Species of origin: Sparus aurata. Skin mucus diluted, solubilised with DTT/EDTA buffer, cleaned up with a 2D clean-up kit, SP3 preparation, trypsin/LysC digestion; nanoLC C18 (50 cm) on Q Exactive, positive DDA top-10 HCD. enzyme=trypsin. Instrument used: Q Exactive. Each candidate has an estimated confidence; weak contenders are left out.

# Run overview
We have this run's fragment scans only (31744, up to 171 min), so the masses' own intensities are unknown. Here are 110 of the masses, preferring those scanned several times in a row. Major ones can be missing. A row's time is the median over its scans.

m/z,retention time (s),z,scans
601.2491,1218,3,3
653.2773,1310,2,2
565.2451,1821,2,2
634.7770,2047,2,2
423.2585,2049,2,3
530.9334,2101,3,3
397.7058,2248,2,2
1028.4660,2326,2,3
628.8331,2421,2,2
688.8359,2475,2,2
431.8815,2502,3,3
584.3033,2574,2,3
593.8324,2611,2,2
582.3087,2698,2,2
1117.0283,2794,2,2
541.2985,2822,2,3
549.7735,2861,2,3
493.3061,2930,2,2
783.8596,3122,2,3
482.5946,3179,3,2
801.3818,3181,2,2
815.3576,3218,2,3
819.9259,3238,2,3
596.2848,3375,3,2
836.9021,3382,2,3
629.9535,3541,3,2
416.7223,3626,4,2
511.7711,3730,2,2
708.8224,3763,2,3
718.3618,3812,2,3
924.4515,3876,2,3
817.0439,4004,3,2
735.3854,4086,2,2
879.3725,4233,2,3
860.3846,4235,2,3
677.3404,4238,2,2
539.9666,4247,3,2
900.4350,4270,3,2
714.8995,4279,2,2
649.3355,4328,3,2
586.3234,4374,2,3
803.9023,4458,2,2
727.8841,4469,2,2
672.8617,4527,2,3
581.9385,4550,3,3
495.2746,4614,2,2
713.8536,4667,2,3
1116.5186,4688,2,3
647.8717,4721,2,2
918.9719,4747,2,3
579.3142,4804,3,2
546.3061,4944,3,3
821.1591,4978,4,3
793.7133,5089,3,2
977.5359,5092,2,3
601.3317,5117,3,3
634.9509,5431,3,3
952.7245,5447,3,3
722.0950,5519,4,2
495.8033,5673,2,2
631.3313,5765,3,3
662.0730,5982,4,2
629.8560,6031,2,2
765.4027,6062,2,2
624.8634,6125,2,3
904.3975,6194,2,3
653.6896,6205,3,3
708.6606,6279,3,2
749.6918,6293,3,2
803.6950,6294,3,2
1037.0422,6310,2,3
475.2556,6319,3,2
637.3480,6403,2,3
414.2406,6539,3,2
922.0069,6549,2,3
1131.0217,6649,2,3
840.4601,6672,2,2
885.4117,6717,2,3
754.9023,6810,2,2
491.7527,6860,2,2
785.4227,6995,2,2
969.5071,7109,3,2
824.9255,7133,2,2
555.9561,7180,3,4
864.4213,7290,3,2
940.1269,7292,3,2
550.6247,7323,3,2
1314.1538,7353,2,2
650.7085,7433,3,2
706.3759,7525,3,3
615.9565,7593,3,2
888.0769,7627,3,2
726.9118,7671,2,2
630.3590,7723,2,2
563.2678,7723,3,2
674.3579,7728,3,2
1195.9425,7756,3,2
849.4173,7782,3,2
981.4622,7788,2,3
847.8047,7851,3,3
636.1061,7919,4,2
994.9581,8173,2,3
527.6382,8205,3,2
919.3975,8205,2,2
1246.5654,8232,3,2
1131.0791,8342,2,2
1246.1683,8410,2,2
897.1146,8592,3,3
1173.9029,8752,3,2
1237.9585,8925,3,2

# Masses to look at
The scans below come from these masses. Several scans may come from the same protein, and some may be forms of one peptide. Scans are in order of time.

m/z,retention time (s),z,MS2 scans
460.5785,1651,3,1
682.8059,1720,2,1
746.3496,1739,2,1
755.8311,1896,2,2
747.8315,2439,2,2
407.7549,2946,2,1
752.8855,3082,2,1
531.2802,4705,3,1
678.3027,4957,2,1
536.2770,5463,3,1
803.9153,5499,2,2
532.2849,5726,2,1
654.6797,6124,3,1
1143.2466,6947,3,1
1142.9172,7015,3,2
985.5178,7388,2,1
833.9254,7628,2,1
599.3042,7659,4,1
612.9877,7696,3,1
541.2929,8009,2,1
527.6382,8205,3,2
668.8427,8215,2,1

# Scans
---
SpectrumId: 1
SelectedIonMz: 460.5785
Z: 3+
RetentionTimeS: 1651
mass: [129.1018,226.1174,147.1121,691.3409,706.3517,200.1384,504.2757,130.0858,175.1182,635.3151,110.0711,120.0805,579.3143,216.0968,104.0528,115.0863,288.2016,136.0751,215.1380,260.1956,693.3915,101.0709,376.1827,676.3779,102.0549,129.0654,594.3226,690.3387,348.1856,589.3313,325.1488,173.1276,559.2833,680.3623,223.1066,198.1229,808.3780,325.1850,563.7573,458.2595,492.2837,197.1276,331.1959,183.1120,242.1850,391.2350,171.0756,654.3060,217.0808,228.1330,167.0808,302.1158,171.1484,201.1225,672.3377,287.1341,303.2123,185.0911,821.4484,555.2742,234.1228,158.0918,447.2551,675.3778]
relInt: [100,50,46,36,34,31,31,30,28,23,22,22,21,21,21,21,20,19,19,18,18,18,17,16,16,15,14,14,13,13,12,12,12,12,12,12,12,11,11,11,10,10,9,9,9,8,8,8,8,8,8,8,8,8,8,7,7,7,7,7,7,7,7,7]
Match: KLTDNQTSTMIK
Confidence: high, 99%
Alternative assignments: none in contention
Identified fragments: 147.1121 y1; 260.1956 y2; 391.2350 y3; 492.2837 y4; 579.3143 y5; 680.3623 y6; 242.1850 b2; 458.2595 b4; 129.1018 y1-H2O; 130.0858 y1-NH3; 555.2742 b5-NH3; 101.0709 Imm-Q; 104.0528 Imm-M

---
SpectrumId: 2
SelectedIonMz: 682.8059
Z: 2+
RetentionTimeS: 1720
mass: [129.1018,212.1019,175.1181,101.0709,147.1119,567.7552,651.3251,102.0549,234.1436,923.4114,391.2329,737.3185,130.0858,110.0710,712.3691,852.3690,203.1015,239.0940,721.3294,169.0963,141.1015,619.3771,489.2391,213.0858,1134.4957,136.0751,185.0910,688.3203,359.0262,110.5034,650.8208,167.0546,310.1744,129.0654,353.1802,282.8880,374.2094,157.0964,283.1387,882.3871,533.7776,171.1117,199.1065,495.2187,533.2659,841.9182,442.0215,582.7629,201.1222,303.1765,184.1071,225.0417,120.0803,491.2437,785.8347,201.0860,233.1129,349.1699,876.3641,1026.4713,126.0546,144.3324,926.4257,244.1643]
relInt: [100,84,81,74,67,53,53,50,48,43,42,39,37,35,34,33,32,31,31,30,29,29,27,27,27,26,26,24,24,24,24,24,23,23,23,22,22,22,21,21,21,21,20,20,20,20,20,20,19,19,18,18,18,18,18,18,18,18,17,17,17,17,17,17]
Match: ETPNAMETAADSK
Confidence: high, 99%
Alternative assignments: none in contention
Identified fragments: 147.1119 y1; 234.1436 y2; 349.1699 y3; 491.2437 y5; 721.3294 y7; 852.3690 y8; 923.4114 y9; 1134.4957 y11; 567.7552 y11^2+; 129.1018 y1-H2O; 130.0858 y1-NH3; 213.0858 b2-H2O; 495.2187 b5-H2O; 102.0549 a1; 203.1015 a2; 283.1387 internal-PNA

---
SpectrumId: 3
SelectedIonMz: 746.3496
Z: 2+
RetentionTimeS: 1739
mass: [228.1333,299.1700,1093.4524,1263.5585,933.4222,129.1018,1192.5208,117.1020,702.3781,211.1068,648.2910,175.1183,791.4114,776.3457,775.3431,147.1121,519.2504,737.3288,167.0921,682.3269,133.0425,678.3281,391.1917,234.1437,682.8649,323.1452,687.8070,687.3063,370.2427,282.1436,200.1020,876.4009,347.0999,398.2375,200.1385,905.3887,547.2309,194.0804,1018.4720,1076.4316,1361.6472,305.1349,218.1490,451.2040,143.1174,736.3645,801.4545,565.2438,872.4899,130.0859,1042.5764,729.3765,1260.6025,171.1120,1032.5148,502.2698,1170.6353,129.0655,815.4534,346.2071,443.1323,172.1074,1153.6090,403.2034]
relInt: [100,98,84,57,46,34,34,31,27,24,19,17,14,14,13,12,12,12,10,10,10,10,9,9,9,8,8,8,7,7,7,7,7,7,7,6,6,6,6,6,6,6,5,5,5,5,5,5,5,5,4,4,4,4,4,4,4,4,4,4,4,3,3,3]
Match: VQAVC[Carbamidomethyl]GEVEQSER isolated at M+1
Confidence: fairly high, 90%
Alternative assignments: none in contention
Identified fragments: 175.1183 y1; 391.1917 y3; 519.2504 y4; 648.2910 y5; 876.4009 y7; 933.4222 y8; 1093.4524 y9; 547.2309 y9^2+; 1192.5208 y10; 1263.5585 y11; 228.1333 b2; 299.1700 b3; 398.2375 b4; 1076.4316 y9-NH3; 687.3063 y12-H2O^2+; 211.1068 b2-NH3; 282.1436 b3-NH3; 200.1385 a2; 370.2427 a4; 737.3288 precursor-NH3^2+; 143.1174 internal-AV-CO; 171.1120 internal-AV; 172.1074 internal-QA-CO; 200.1020 internal-QA; 347.0999 internal-C[Carbamidomethyl]GE; 133.0425 Imm-C(cam); 687.8070 y12-H2O^2+ iso1

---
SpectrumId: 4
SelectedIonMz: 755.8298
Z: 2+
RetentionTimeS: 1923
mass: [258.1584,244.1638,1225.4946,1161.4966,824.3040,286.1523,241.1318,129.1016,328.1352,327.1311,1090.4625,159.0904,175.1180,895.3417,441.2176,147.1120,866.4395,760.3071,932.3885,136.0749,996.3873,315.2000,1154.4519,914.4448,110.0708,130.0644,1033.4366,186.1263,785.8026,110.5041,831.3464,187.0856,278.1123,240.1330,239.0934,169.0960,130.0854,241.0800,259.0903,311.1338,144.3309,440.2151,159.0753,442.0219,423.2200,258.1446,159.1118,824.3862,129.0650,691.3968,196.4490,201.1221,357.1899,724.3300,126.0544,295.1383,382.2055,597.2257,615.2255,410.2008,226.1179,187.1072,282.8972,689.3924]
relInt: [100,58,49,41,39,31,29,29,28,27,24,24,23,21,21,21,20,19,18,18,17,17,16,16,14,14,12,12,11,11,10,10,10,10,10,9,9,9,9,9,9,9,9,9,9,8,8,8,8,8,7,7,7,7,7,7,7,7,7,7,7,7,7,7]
Match: WVAGTTAGGC[Carbamidomethyl]M[Oxidation]NNR
Confidence: fairly high, 90%
Alternative assignments: none in contention
Identified fragments: 175.1180 y1; 824.3040 y7; 895.3417 y8; 996.3873 y9; 1154.4519 y11; 1225.4946 y12; 286.1523 b2; 357.1899 b3; 760.3071 y7-CH4SO; 831.3464 y8-CH4SO; 932.3885 y9-CH4SO; 1033.4366 y10-CH4SO; 1090.4625 y11-CH4SO; 1161.4966 y12-CH4SO; 258.1584 a2; 159.0904 Imm-W

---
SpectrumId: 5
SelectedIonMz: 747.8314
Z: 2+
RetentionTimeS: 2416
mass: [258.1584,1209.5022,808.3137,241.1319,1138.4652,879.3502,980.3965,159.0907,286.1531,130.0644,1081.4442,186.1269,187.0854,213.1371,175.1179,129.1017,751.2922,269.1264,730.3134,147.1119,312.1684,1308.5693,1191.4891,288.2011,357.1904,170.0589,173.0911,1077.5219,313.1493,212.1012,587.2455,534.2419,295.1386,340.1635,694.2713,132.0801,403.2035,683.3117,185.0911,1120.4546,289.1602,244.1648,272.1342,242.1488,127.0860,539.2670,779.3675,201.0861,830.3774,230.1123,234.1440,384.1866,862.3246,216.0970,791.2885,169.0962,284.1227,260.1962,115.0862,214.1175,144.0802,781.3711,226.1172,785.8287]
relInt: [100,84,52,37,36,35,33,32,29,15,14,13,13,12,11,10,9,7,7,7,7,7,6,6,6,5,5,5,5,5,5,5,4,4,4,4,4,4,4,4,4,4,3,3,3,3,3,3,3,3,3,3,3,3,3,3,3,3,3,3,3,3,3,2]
Compared with scan 4, this peptide measures about 16.00 Da lighter. Shared peaks include scan 4's b2, b3 and y1. Shifted by that mass: that scan's y7 to 808.3137, y8 to 879.3502, y9 to 980.3965, y11 to 1138.4652, y12 to 1209.5022.
Match: WVAGTTAGGC[Carbamidomethyl]MNNR
Confidence: high, 99%
Alternative assignments: none in contention
Identified fragments: 175.1179 y1; 289.1602 y2; 403.2035 y3; 534.2419 y4; 694.2713 y5; 751.2922 y6; 808.3137 y7; 879.3502 y8; 980.3965 y9; 1081.4442 y10; 1138.4652 y11; 1209.5022 y12; 1308.5693 y13; 286.1531 b2; 357.1904 b3; 272.1342 y2-NH3; 791.2885 y7-NH3; 862.3246 y8-NH3; 1120.4546 y11-H2O; 1191.4891 y12-H2O; 258.1584 a2; 173.0911 internal-TA; 212.1012 internal-AGT-H2O; 230.1123 internal-AGT; 159.0907 Imm-W

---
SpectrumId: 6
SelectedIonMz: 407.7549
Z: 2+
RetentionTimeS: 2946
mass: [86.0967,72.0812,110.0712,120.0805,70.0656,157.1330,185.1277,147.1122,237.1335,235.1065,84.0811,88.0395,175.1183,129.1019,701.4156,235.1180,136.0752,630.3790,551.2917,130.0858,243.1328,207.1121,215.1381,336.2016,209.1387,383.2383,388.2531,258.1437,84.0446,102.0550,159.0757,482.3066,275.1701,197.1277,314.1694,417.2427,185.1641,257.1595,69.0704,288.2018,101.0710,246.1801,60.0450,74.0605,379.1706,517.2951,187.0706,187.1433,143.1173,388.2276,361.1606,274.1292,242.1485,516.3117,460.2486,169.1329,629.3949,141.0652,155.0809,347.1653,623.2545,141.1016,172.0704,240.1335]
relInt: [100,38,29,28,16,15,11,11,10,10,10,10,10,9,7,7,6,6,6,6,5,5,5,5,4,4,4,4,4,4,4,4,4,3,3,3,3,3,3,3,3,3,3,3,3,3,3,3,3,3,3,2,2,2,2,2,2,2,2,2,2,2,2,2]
Match: IALELQK
Confidence: high, 99%
Alternative assignments: none in contention
Identified fragments: 147.1122 y1; 275.1701 y2; 388.2531 y3; 517.2951 y4; 630.3790 y5; 701.4156 y6; 185.1277 b2; 129.1019 y1-H2O; 130.0858 y1-NH3; 257.1595 y2-H2O; 258.1437 y2-NH3; 157.1330 a2; 314.1694 internal-ALE; 84.0446 Imm-E-H2O; 84.0811 Imm-K-NH3; 86.0967 Imm-L/I; 101.0710 Imm-Q; 102.0550 Imm-E

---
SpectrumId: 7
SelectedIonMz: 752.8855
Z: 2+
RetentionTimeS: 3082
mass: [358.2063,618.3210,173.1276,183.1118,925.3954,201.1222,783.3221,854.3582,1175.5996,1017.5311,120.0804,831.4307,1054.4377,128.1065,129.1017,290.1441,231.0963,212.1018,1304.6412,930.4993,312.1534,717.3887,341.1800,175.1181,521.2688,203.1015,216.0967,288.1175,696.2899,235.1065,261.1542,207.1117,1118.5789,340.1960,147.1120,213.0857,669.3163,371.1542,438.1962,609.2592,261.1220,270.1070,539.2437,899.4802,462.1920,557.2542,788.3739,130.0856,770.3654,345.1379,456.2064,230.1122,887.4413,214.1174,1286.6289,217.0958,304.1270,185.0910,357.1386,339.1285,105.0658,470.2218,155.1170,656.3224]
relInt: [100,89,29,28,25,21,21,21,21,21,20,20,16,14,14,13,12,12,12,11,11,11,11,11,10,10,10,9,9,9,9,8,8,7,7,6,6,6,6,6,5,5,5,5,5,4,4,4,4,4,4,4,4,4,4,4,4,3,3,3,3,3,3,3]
Match: VTEGTSVNVPYPNK
Confidence: high, 99%
Alternative assignments: none in contention
Identified fragments: 147.1120 y1; 261.1542 y2; 358.2063 y3; 521.2688 y4; 618.3210 y5; 717.3887 y6; 831.4307 y7; 930.4993 y8; 1017.5311 y9; 1118.5789 y10; 1175.5996 y11; 1304.6412 y12; 201.1222 b2; 788.3739 b8; 887.4413 b9; 129.1017 y1-H2O; 130.0856 y1-NH3; 340.1960 y3-H2O; 341.1800 y3-NH3; 1286.6289 y12-H2O; 183.1118 b2-H2O; 312.1534 b3-H2O; 470.2218 b5-H2O; 557.2542 b6-H2O; 656.3224 b7-H2O; 770.3654 b8-H2O; 173.1276 a2; 203.1015 internal-TE-CO; 212.1018 internal-PN; 213.0857 internal-TE-H2O; 214.1174 internal-VN; 231.0963 internal-TE; 261.1220 internal-PY; 270.1070 internal-TEG-H2O; 288.1175 internal-TEG

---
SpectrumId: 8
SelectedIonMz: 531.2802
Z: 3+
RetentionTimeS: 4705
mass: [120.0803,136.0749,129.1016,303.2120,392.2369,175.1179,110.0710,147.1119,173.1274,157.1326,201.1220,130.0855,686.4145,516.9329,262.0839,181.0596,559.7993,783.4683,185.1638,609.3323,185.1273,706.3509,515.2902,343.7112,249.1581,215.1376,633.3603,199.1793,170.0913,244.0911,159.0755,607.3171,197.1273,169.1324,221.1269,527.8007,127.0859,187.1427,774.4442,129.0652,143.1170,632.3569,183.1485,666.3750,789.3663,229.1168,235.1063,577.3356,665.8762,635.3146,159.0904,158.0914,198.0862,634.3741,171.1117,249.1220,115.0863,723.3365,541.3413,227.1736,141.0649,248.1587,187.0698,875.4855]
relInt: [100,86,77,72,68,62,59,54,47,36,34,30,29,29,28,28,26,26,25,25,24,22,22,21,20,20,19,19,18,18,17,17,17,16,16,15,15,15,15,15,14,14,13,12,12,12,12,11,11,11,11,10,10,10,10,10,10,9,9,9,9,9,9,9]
Match: NM[Oxidation]LVSLM[Oxidation]QKPDKR
Confidence: high, 99%
Alternative assignments: none in contention
Identified fragments: 175.1179 y1; 303.2120 y2; 515.2902 y4; 559.7993 y9^2+; 609.3323 y10^2+; 665.8762 y11^2+; 262.0839 b2; 158.0914 y1-NH3; 527.8007 y9-CH4SO^2+; 577.3356 y10-CH4SO^2+; 198.0862 b2-CH4SO; 666.3750 y11^2+ iso1

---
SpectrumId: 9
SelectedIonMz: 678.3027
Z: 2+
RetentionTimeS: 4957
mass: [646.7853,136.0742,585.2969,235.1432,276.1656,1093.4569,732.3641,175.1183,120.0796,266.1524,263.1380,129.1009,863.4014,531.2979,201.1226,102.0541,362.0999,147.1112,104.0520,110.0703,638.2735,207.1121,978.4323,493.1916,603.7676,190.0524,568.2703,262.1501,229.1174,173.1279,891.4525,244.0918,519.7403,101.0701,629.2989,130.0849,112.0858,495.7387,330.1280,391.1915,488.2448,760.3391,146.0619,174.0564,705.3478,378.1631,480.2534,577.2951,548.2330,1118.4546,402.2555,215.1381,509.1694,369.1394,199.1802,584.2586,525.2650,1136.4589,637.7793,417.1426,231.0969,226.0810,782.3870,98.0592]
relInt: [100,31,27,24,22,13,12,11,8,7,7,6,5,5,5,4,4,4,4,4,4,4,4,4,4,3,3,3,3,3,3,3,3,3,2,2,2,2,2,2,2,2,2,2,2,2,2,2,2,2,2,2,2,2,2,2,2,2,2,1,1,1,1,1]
Match: YVDDMFPPDTR
Confidence: high, 99%
Alternative assignments: none in contention
Identified fragments: 175.1183 y1; 276.1656 y2; 391.1915 y3; 488.2448 y4; 585.2969 y5; 732.3641 y6; 863.4014 y7; 978.4323 y8; 1093.4569 y9; 263.1380 b2; 378.1631 b3; 493.1916 b4; 568.2703 y5-NH3; 235.1432 a2; 330.1280 internal-VDD; 362.0999 internal-DDM; 509.1694 internal-DDMF; 104.0520 Imm-M; 112.0858 Imm-R-NH3; 120.0796 Imm-F; 136.0742 Imm-Y

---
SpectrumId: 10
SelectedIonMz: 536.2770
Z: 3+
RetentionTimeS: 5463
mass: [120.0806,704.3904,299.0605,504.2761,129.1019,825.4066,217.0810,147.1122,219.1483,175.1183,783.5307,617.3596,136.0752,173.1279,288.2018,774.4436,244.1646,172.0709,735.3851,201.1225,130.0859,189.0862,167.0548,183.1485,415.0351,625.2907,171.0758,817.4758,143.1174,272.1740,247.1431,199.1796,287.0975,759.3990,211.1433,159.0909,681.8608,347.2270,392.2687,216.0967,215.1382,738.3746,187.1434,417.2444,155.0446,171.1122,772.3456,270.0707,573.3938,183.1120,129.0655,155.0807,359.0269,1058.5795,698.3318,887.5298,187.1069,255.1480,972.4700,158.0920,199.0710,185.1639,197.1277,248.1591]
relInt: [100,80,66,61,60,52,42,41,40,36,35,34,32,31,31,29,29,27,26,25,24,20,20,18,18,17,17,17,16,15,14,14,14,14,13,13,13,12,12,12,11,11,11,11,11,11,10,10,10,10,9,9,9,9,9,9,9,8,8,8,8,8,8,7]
Match: TDVSQTGTLSLSELR
Confidence: fairly high, 90%
Alternative assignments: none in contention
Identified fragments: 175.1183 y1; 288.2018 y2; 417.2444 y3; 504.2761 y4; 617.3596 y5; 704.3904 y6; 817.4758 y7; 217.0810 b2; 158.0920 y1-NH3; 1058.5795 y10-H2O; 199.0710 b2-H2O; 772.3456 b8-H2O; 189.0862 a2

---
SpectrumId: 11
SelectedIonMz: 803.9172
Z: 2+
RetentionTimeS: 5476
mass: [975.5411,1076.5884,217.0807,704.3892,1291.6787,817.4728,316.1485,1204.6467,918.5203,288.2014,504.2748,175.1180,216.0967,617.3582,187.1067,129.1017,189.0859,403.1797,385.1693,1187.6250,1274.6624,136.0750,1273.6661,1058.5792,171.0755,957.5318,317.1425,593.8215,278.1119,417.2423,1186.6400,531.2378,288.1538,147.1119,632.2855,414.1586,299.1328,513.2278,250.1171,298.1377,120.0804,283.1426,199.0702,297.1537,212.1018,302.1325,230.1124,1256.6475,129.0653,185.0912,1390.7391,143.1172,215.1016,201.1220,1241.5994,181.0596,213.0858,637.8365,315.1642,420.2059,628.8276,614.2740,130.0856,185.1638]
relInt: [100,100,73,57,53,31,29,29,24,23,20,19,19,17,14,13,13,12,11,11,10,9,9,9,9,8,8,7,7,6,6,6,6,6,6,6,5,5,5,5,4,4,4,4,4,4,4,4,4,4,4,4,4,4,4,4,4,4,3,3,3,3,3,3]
The same neutral mass as scan 10, at another charge and at about the same time. Shared peaks include scan 10's b2, y1, y2, y3, y4, y5, y6 and y7.
Match: TDVSQTGTLSLSELR
Confidence: high, 99%
Alternative assignments: none in contention
Identified fragments: 175.1180 y1; 288.2014 y2; 417.2423 y3; 504.2748 y4; 617.3582 y5; 704.3892 y6; 817.4728 y7; 918.5203 y8; 975.5411 y9; 1076.5884 y10; 1204.6467 y11; 1291.6787 y12; 1390.7391 y13; 217.0807 b2; 316.1485 b3; 403.1797 b4; 531.2378 b5; 632.2855 b6; 957.5318 y9-H2O; 1058.5792 y10-H2O; 1186.6400 y11-H2O; 1187.6250 y11-NH3; 593.8215 y11-H2O^2+; 1273.6661 y12-H2O; 1274.6624 y12-NH3; 199.0702 b2-H2O; 298.1377 b3-H2O; 385.1693 b4-H2O; 513.2278 b5-H2O; 614.2740 b6-H2O; 189.0859 a2; 288.1538 a3; 187.1067 internal-VS; 201.1220 internal-LS; 212.1018 internal-QT-H2O; 215.1016 internal-DV; 216.0967 internal-SQ; 230.1124 internal-QT; 297.1537 internal-VSQ-H2O; 299.1328 internal-SQT-H2O; 302.1325 internal-DVS; 315.1642 internal-VSQ; 317.1425 internal-SQT

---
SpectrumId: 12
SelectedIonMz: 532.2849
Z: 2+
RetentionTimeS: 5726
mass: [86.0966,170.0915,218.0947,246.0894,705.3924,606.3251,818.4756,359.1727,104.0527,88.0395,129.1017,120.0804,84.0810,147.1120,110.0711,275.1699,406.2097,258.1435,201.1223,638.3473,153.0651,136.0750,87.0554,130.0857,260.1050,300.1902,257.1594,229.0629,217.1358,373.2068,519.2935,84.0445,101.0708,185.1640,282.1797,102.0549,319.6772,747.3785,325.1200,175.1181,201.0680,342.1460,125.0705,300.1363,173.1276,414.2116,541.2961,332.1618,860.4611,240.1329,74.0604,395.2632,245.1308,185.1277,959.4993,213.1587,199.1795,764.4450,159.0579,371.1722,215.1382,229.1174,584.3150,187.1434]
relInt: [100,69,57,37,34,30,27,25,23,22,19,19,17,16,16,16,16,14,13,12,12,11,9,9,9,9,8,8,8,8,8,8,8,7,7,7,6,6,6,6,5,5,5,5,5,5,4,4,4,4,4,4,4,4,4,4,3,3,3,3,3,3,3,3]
Match: NMLVSLMQK
Confidence: high, 99%
Alternative assignments: none in contention
Identified fragments: 147.1120 y1; 275.1699 y2; 406.2097 y3; 519.2935 y4; 606.3251 y5; 705.3924 y6; 818.4756 y7; 246.0894 b2; 359.1727 b3; 129.1017 y1-H2O; 130.0857 y1-NH3; 257.1594 y2-H2O; 258.1435 y2-NH3; 229.0629 b2-NH3; 342.1460 b3-NH3; 87.0554 a1; 218.0947 a2; 173.1276 internal-SL-CO; 185.1640 internal-LV-CO; 201.1223 internal-SL; 213.1587 internal-LV; 217.1358 internal-ML-CO; 245.1308 internal-ML; 260.1050 internal-MQ; 282.1797 internal-LVS-H2O; 300.1902 internal-LVS; 332.1618 internal-SLM; 84.0445 Imm-Q-NH3; 84.0810 Imm-K-NH3; 86.0966 Imm-L/I; 101.0708 Imm-Q; 104.0527 Imm-M

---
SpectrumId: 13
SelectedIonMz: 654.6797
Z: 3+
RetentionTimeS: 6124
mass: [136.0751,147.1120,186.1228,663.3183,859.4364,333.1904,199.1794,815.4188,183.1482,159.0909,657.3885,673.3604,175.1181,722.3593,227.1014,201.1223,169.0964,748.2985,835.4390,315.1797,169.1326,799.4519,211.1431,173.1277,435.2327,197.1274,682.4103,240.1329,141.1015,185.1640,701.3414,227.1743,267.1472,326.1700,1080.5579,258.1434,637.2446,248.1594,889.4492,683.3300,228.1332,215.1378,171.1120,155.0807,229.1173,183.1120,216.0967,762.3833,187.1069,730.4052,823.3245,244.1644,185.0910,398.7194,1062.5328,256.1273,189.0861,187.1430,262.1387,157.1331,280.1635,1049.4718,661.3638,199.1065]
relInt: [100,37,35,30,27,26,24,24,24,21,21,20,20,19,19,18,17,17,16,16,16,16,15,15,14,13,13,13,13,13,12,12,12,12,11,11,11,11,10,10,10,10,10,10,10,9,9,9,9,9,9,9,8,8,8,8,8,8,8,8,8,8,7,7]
Match: GKFPASFFNTHAPIAQTK
Confidence: fairly high, 90%
Alternative assignments: none in contention
Identified fragments: 147.1120 y1; 248.1594 y2; 657.3885 y6; 815.4188 y15^2+; 186.1228 b2; 333.1904 b3; 169.0964 b2-NH3; 315.1797 b3-H2O; 256.1273 internal-PAS

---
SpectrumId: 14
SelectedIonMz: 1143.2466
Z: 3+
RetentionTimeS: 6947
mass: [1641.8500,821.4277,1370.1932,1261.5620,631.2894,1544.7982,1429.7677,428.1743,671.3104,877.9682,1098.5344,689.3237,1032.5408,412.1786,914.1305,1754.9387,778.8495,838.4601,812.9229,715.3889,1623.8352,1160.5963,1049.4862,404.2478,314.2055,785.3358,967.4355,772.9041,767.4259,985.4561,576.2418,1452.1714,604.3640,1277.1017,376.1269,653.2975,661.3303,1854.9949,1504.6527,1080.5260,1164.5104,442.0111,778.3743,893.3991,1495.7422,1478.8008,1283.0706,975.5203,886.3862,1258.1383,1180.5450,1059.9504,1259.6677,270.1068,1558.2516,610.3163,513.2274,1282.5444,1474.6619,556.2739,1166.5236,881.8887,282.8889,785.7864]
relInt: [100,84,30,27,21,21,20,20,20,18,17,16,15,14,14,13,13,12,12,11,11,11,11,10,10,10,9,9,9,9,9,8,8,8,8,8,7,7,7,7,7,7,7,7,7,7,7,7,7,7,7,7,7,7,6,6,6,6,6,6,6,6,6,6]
Match: SLIGC[Carbamidomethyl]GTPQGETSANTVLPN[Deamidated]GLVQGHAYTVTGVK
Confidence: fairly high, 90%
Alternative assignments: none in contention
Identified fragments: 404.2478 y4; 604.3640 y6; 767.4259 y7; 838.4601 y8; 975.5203 y9; 1032.5408 y10; 1160.5963 y11; 1259.6677 y12; 1429.7677 y14; 715.3889 y14^2+; 1544.7982 y15; 772.9041 y15^2+; 1641.8500 y16; 821.4277 y16^2+; 1754.9387 y17; 877.9682 y17^2+; 1370.1932 y27^2+; 314.2055 b3; 689.3237 b7; 1623.8352 y16-H2O; 812.9229 y16-NH3^2+; 671.3104 b7-H2O; 661.3303 a7; 270.1068 internal-PN[Deamidated]G; 376.1269 internal-GC[Carbamidomethyl]GT; 412.1786 internal-PQGE; 513.2274 internal-PQGET; 610.3163 internal-PN[Deamidated]GLVQ

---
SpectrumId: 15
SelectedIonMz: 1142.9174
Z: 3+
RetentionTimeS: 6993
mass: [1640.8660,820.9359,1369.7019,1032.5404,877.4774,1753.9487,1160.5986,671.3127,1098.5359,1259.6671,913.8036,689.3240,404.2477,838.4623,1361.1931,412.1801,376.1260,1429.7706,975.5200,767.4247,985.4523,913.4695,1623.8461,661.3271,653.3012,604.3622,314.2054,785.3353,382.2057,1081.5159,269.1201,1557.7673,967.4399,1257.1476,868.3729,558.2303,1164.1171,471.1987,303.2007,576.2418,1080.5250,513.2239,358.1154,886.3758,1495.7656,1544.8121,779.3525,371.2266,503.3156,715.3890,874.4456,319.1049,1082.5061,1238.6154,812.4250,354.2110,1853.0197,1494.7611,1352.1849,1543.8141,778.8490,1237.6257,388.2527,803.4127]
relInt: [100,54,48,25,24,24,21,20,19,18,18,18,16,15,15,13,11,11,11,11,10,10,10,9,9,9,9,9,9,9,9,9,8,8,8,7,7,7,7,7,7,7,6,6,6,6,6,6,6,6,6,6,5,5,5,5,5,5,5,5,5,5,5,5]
Against scan 14, the neutral mass is about 0.99 Da lighter. Recurring here: scan 14's y7, y8, y9, y10, y11, y12, y14 and y14^2+. Moved by the same mass, divided by the ion's charge: scan 14's y15 to 1543.8141, y16 to 1640.8660, y16^2+ to 820.9359, y17 to 1753.9487, y17^2+ to 877.4774.
Match: SLIGC[Carbamidomethyl]GTPQGETSANTVLPNGLVQGHAYTVTGVK
Confidence: high, 99%
Alternative assignments: none in contention
Identified fragments: 303.2007 y3; 404.2477 y4; 503.3156 y5; 604.3622 y6; 767.4247 y7; 838.4623 y8; 975.5200 y9; 1032.5404 y10; 1160.5986 y11; 1259.6671 y12; 1429.7706 y14; 715.3890 y14^2+; 1543.8141 y15; 1640.8660 y16; 820.9359 y16^2+; 1753.9487 y17; 877.4774 y17^2+; 1853.0197 y18; 1164.1171 y23^2+; 1257.1476 y25^2+; 1369.7019 y27^2+; 314.2054 b3; 371.2266 b4; 689.3240 b7; 1623.8461 y16-NH3; 812.4250 y16-NH3^2+; 1361.1931 y27-NH3^2+; 671.3127 b7-H2O; 661.3271 a7; 319.1049 internal-C[Carbamidomethyl]GT; 376.1260 internal-GC[Carbamidomethyl]GT; 382.2057 internal-LPNG; 412.1801 internal-PQGE; 513.2239 internal-PQGET; 1544.8121 y15 iso1

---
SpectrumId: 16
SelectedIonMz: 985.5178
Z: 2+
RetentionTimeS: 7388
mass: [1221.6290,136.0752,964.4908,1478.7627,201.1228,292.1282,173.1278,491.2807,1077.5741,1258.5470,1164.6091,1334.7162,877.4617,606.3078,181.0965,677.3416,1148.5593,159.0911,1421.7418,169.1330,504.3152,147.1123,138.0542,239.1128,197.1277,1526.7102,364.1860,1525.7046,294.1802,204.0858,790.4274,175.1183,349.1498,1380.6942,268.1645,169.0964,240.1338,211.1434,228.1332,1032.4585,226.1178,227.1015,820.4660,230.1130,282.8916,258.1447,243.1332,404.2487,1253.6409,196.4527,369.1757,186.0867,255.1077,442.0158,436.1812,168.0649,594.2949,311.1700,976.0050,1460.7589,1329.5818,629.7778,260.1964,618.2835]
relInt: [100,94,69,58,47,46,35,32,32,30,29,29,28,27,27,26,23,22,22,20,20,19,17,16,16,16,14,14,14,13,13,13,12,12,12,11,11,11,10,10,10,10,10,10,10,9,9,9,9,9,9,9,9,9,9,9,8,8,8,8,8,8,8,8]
Match: SIYQGSLGSLSSLADSGSLK
Confidence: fairly high, 90%
Alternative assignments: none in contention
Identified fragments: 147.1123 y1; 260.1964 y2; 404.2487 y4; 491.2807 y5; 606.3078 y6; 677.3416 y7; 790.4274 y8; 877.4617 y9; 964.4908 y10; 1077.5741 y11; 1164.6091 y12; 1221.6290 y13; 1334.7162 y14; 1421.7418 y15; 1478.7627 y16; 201.1228 b2; 364.1860 b3; 1460.7589 y16-H2O; 618.2835 b6-H2O; 173.1278 a2; 186.0867 internal-QG; 240.1338 internal-GSL-H2O; 258.1447 internal-GSL; 292.1282 internal-YQ; 349.1498 internal-YQG; 436.1812 internal-YQGS; 136.0752 Imm-Y

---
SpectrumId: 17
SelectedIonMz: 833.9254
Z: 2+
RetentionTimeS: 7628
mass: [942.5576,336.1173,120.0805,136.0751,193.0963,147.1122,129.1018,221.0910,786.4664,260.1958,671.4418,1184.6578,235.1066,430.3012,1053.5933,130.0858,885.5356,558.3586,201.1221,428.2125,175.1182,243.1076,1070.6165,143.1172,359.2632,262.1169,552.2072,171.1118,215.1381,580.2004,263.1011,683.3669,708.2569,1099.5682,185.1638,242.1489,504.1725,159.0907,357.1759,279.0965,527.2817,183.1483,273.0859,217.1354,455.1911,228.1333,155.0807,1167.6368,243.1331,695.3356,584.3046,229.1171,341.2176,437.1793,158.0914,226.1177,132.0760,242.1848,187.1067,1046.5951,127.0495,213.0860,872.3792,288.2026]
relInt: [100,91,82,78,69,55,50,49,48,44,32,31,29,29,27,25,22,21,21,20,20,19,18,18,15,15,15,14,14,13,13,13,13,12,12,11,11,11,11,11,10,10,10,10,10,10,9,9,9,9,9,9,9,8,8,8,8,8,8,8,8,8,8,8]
Match: GYDFNQGVDLQAVLK
Confidence: high, 99%
Alternative assignments: none in contention
Identified fragments: 147.1122 y1; 260.1958 y2; 359.2632 y3; 430.3012 y4; 558.3586 y5; 671.4418 y6; 786.4664 y7; 885.5356 y8; 942.5576 y9; 1070.6165 y10; 1184.6578 y11; 221.0910 b2; 336.1173 b3; 129.1018 y1-H2O; 130.0858 y1-NH3; 242.1848 y2-H2O; 1053.5933 y10-NH3; 1167.6368 y11-NH3; 580.2004 b5-NH3; 708.2569 b6-NH3; 193.0963 a2; 143.1172 internal-AV-CO; 171.1118 internal-AV; 201.1221 internal-DL-CO; 229.1171 internal-DL; 235.1066 internal-DF-CO; 242.1489 internal-LQ; 243.1076 internal-NQ; 262.1169 internal-FN; 263.1011 internal-DF; 279.0965 internal-YD; 357.1759 internal-DLQ; 428.2125 internal-DLQA; 120.0805 Imm-F; 136.0751 Imm-Y

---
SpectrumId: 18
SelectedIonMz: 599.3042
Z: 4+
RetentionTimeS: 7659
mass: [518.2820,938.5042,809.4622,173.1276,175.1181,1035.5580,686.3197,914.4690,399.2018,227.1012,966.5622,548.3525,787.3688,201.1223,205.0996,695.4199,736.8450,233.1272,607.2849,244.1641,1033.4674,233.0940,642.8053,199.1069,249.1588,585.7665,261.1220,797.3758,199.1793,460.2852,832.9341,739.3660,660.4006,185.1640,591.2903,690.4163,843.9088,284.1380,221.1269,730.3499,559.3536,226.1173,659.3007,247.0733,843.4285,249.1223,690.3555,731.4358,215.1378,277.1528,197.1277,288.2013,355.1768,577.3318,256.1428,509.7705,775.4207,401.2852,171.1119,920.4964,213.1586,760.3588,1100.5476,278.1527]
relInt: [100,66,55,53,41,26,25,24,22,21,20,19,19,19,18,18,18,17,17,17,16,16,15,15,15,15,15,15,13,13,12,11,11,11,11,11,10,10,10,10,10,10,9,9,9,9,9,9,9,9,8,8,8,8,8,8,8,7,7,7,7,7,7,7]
Match: QFGYIVLTTSAGIMDHEEARR
Confidence: fairly high, 90%
Alternative assignments: none in contention
Identified fragments: 175.1181 y1; 399.2018 y6^2+; 607.2849 y10^2+; 642.8053 y11^2+; 686.3197 y12^2+; 736.8450 y13^2+; 787.3688 y14^2+; 843.9088 y15^2+; 591.2903 b5-H2O; 690.3555 b6-H2O

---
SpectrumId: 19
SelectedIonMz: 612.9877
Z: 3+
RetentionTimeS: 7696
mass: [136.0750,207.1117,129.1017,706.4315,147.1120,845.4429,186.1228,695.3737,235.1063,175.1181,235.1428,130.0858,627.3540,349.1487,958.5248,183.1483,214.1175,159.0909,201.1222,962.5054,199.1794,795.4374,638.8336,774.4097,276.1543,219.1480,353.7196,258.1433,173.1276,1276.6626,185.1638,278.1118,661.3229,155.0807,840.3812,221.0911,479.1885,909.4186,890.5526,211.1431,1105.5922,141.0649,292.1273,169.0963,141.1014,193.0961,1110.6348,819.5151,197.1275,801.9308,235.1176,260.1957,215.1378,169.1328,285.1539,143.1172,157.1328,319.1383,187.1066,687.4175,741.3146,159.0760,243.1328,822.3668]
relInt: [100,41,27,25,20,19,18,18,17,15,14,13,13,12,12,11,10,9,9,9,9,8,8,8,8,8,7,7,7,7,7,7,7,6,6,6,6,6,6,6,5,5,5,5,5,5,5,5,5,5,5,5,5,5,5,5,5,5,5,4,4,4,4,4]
Match: AYNVLGNFLALNRDEK
Confidence: fairly high, 90%
Alternative assignments: none in contention
Identified fragments: 147.1120 y1; 276.1543 y2; 661.3229 y5; 774.4097 y6; 845.4429 y7; 958.5248 y8; 1105.5922 y9; 1276.6626 y11; 638.8336 y11^2+; 695.3737 y12^2+; 801.9308 y14^2+; 235.1063 b2; 349.1487 b3; 129.1017 y1-H2O; 130.0858 y1-NH3; 258.1433 y2-H2O; 207.1117 a2; 186.1228 internal-NV-CO; 214.1175 internal-NV; 278.1118 internal-YN; 285.1539 internal-LGN; 319.1383 internal-GNF; 136.0750 Imm-Y

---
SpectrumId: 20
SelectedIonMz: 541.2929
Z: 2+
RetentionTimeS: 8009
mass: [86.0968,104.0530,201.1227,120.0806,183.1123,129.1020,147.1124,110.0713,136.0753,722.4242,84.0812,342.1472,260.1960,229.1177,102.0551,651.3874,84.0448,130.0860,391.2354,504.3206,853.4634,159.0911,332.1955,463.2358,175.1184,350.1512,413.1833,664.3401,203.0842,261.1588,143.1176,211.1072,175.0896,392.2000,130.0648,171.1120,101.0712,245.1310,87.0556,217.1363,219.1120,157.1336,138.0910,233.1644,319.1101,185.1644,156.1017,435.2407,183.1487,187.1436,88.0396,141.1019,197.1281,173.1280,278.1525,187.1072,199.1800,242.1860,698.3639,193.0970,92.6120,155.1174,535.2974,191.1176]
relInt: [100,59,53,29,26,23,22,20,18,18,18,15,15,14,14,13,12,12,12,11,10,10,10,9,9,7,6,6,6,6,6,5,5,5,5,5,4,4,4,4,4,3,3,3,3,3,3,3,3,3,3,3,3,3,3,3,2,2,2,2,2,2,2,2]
Match: EVMAFLMLK
Confidence: high, 99%
Alternative assignments: none in contention
Identified fragments: 147.1124 y1; 260.1960 y2; 391.2354 y3; 504.3206 y4; 651.3874 y5; 722.4242 y6; 853.4634 y7; 229.1177 b2; 129.1020 y1-H2O; 130.0860 y1-NH3; 242.1860 y2-H2O; 211.1072 b2-H2O; 342.1472 b3-H2O; 413.1833 b4-H2O; 102.0551 a1; 201.1227 a2; 175.0896 internal-MA-CO; 191.1176 internal-AF-CO; 203.0842 internal-MA; 217.1363 internal-LM-CO; 219.1120 internal-AF; 233.1644 internal-FL-CO; 245.1310 internal-LM; 261.1588 internal-FL; 332.1955 internal-AFL; 350.1512 internal-MAF; 392.2000 internal-FLM; 463.2358 internal-MAFL; 84.0448 Imm-E-H2O; 84.0812 Imm-K-NH3; 86.0968 Imm-L/I; 104.0530 Imm-M; 120.0806 Imm-F

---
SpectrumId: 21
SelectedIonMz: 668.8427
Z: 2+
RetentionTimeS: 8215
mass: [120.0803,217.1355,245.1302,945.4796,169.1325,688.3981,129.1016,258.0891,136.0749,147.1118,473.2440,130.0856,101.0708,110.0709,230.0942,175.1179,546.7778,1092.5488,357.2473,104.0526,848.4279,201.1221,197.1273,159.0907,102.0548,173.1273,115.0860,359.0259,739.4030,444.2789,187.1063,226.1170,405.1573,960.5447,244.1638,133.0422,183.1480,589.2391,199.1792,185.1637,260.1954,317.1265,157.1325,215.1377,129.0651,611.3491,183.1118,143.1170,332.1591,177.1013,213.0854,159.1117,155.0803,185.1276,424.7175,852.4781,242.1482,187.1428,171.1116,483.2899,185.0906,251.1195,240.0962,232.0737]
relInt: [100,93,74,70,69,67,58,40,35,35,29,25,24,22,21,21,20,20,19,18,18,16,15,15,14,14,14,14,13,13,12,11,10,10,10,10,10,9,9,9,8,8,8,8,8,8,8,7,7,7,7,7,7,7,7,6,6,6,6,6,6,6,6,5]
Match: LMFPC[Carbamidomethyl]PFSPLK
Confidence: high, 99%
Alternative assignments: none in contention
Identified fragments: 147.1118 y1; 260.1954 y2; 357.2473 y3; 444.2789 y4; 688.3981 y6; 848.4279 y7; 424.7175 y7^2+; 945.4796 y8; 473.2440 y8^2+; 1092.5488 y9; 546.7778 y9^2+; 245.1302 b2; 129.1016 y1-H2O; 130.0856 y1-NH3; 217.1355 a2; 185.0906 internal-SP; 230.0942 internal-PC[Carbamidomethyl]-CO; 258.0891 internal-PC[Carbamidomethyl]; 332.1591 internal-PFS; 405.1573 internal-FPC[Carbamidomethyl]; 589.2391 internal-PC[Carbamidomethyl]PFS; 104.0526 Imm-M; 120.0803 Imm-F; 133.0422 Imm-C(cam)

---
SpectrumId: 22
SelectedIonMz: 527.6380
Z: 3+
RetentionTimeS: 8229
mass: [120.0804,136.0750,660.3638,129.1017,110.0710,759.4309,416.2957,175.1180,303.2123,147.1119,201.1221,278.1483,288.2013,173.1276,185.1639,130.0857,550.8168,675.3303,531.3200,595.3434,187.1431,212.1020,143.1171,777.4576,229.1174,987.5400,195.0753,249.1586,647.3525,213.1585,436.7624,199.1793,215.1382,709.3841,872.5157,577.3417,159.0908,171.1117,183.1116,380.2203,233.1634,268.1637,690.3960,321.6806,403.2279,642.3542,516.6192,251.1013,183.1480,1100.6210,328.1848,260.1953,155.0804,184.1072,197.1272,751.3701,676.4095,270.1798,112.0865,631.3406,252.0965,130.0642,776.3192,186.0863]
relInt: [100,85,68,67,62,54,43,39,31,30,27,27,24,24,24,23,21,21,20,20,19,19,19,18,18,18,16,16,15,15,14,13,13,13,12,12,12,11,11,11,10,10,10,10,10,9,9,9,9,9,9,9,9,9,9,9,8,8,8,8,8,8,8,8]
Match: NPGLVLDIVEDIRK
Confidence: high, 99%
Alternative assignments: none in contention
Identified fragments: 147.1119 y1; 303.2123 y2; 416.2957 y3; 531.3200 y4; 660.3638 y5; 759.4309 y6; 380.2203 y6^2+; 872.5157 y7; 436.7624 y7^2+; 987.5400 y8; 1100.6210 y9; 550.8168 y9^2+; 212.1020 b2; 709.3841 b7; 129.1017 y1-H2O; 130.0857 y1-NH3; 642.3542 y5-H2O; 321.6806 y5-H2O^2+; 195.0753 b2-NH3; 252.0965 b3-NH3; 184.1072 a2; 268.1637 internal-PGL; 270.1798 internal-GLV; 328.1848 internal-VLD; 595.3434 internal-PGLVLD; 112.0865 Imm-R-NH3

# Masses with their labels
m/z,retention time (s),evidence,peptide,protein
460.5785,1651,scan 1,KLTDNQTSTMIK,a variant or close relative of AGO2
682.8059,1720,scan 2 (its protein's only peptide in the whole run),ETPNAMETAADSK,BAP1 (rests on one peptide)
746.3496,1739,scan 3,VQAVC[Carbamidomethyl]GEVEQSER isolated at M+1,ABRAXAS2
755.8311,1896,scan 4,WVAGTTAGGC[Carbamidomethyl]M[Oxidation]NNR,Zgc:136872 (A0A671WTC6)
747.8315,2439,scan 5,WVAGTTAGGC[Carbamidomethyl]MNNR,Zgc:136872 (A0A671WTC6)
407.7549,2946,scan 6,IALELQK,rpz5
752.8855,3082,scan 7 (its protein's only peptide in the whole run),VTEGTSVNVPYPNK,Spau-DAA (rests on one peptide)
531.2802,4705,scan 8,NM[Oxidation]LVSLM[Oxidation]QKPDKR,Zgc:136872 (A0A671WTC6)
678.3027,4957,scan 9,YVDDMFPPDTR,Zgc:136872 (A0A671WTC6)
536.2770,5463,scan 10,TDVSQTGTLSLSELR,Zgc:136872 (A0A671WTC6)
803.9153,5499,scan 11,TDVSQTGTLSLSELR,Zgc:136872 (A0A671WTC6)
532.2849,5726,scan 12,NMLVSLMQK,Zgc:136872 (A0A671WTC6)
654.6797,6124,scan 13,GKFPASFFNTHAPIAQTK,Zgc:136872 (A0A671WTC6)
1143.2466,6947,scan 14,SLIGC[Carbamidomethyl]GTPQGETSANTVLPN[Deamidated]GLVQGHAYTVTGVK,Zgc:136872 (A0A671WTC6)
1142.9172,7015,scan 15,SLIGC[Carbamidomethyl]GTPQGETSANTVLPNGLVQGHAYTVTGVK,Zgc:136872 (A0A671WTC6)
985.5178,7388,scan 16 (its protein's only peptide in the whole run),SIYQGSLGSLSSLADSGSLK,TBC1D4 (rests on one peptide)
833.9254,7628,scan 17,GYDFNQGVDLQAVLK,DHPS
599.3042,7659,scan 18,QFGYIVLTTSAGIMDHEEARR,RPS15A
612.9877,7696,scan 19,AYNVLGNFLALNRDEK,Barrier-to-autointegration factor (A0A671TMH3)
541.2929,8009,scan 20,EVMAFLMLK,Zgc:136872 (A0A671WTC6)
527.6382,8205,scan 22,NPGLVLDIVEDIRK,DHPS
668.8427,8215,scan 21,LMFPC[Carbamidomethyl]PFSPLK,NIPSNAP3B

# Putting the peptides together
- Scans 4, 5, 8, 9, 10, 11, 12, 13, 14, 15 and 20: 8 peptides of Zgc:136872 (LOC115565930, A0A671WTC6). These scans cover residues 48-58, 236-269, 364-377, 405-417, 440-457, 464-472 and 532-546 of its 628 residues.
- Scans 17 and 22: 2 peptides of deoxyhypusine synthase (DHPS, A0A671WRM8). These scans cover residues 39-53 and 258-271 of its 375 residues.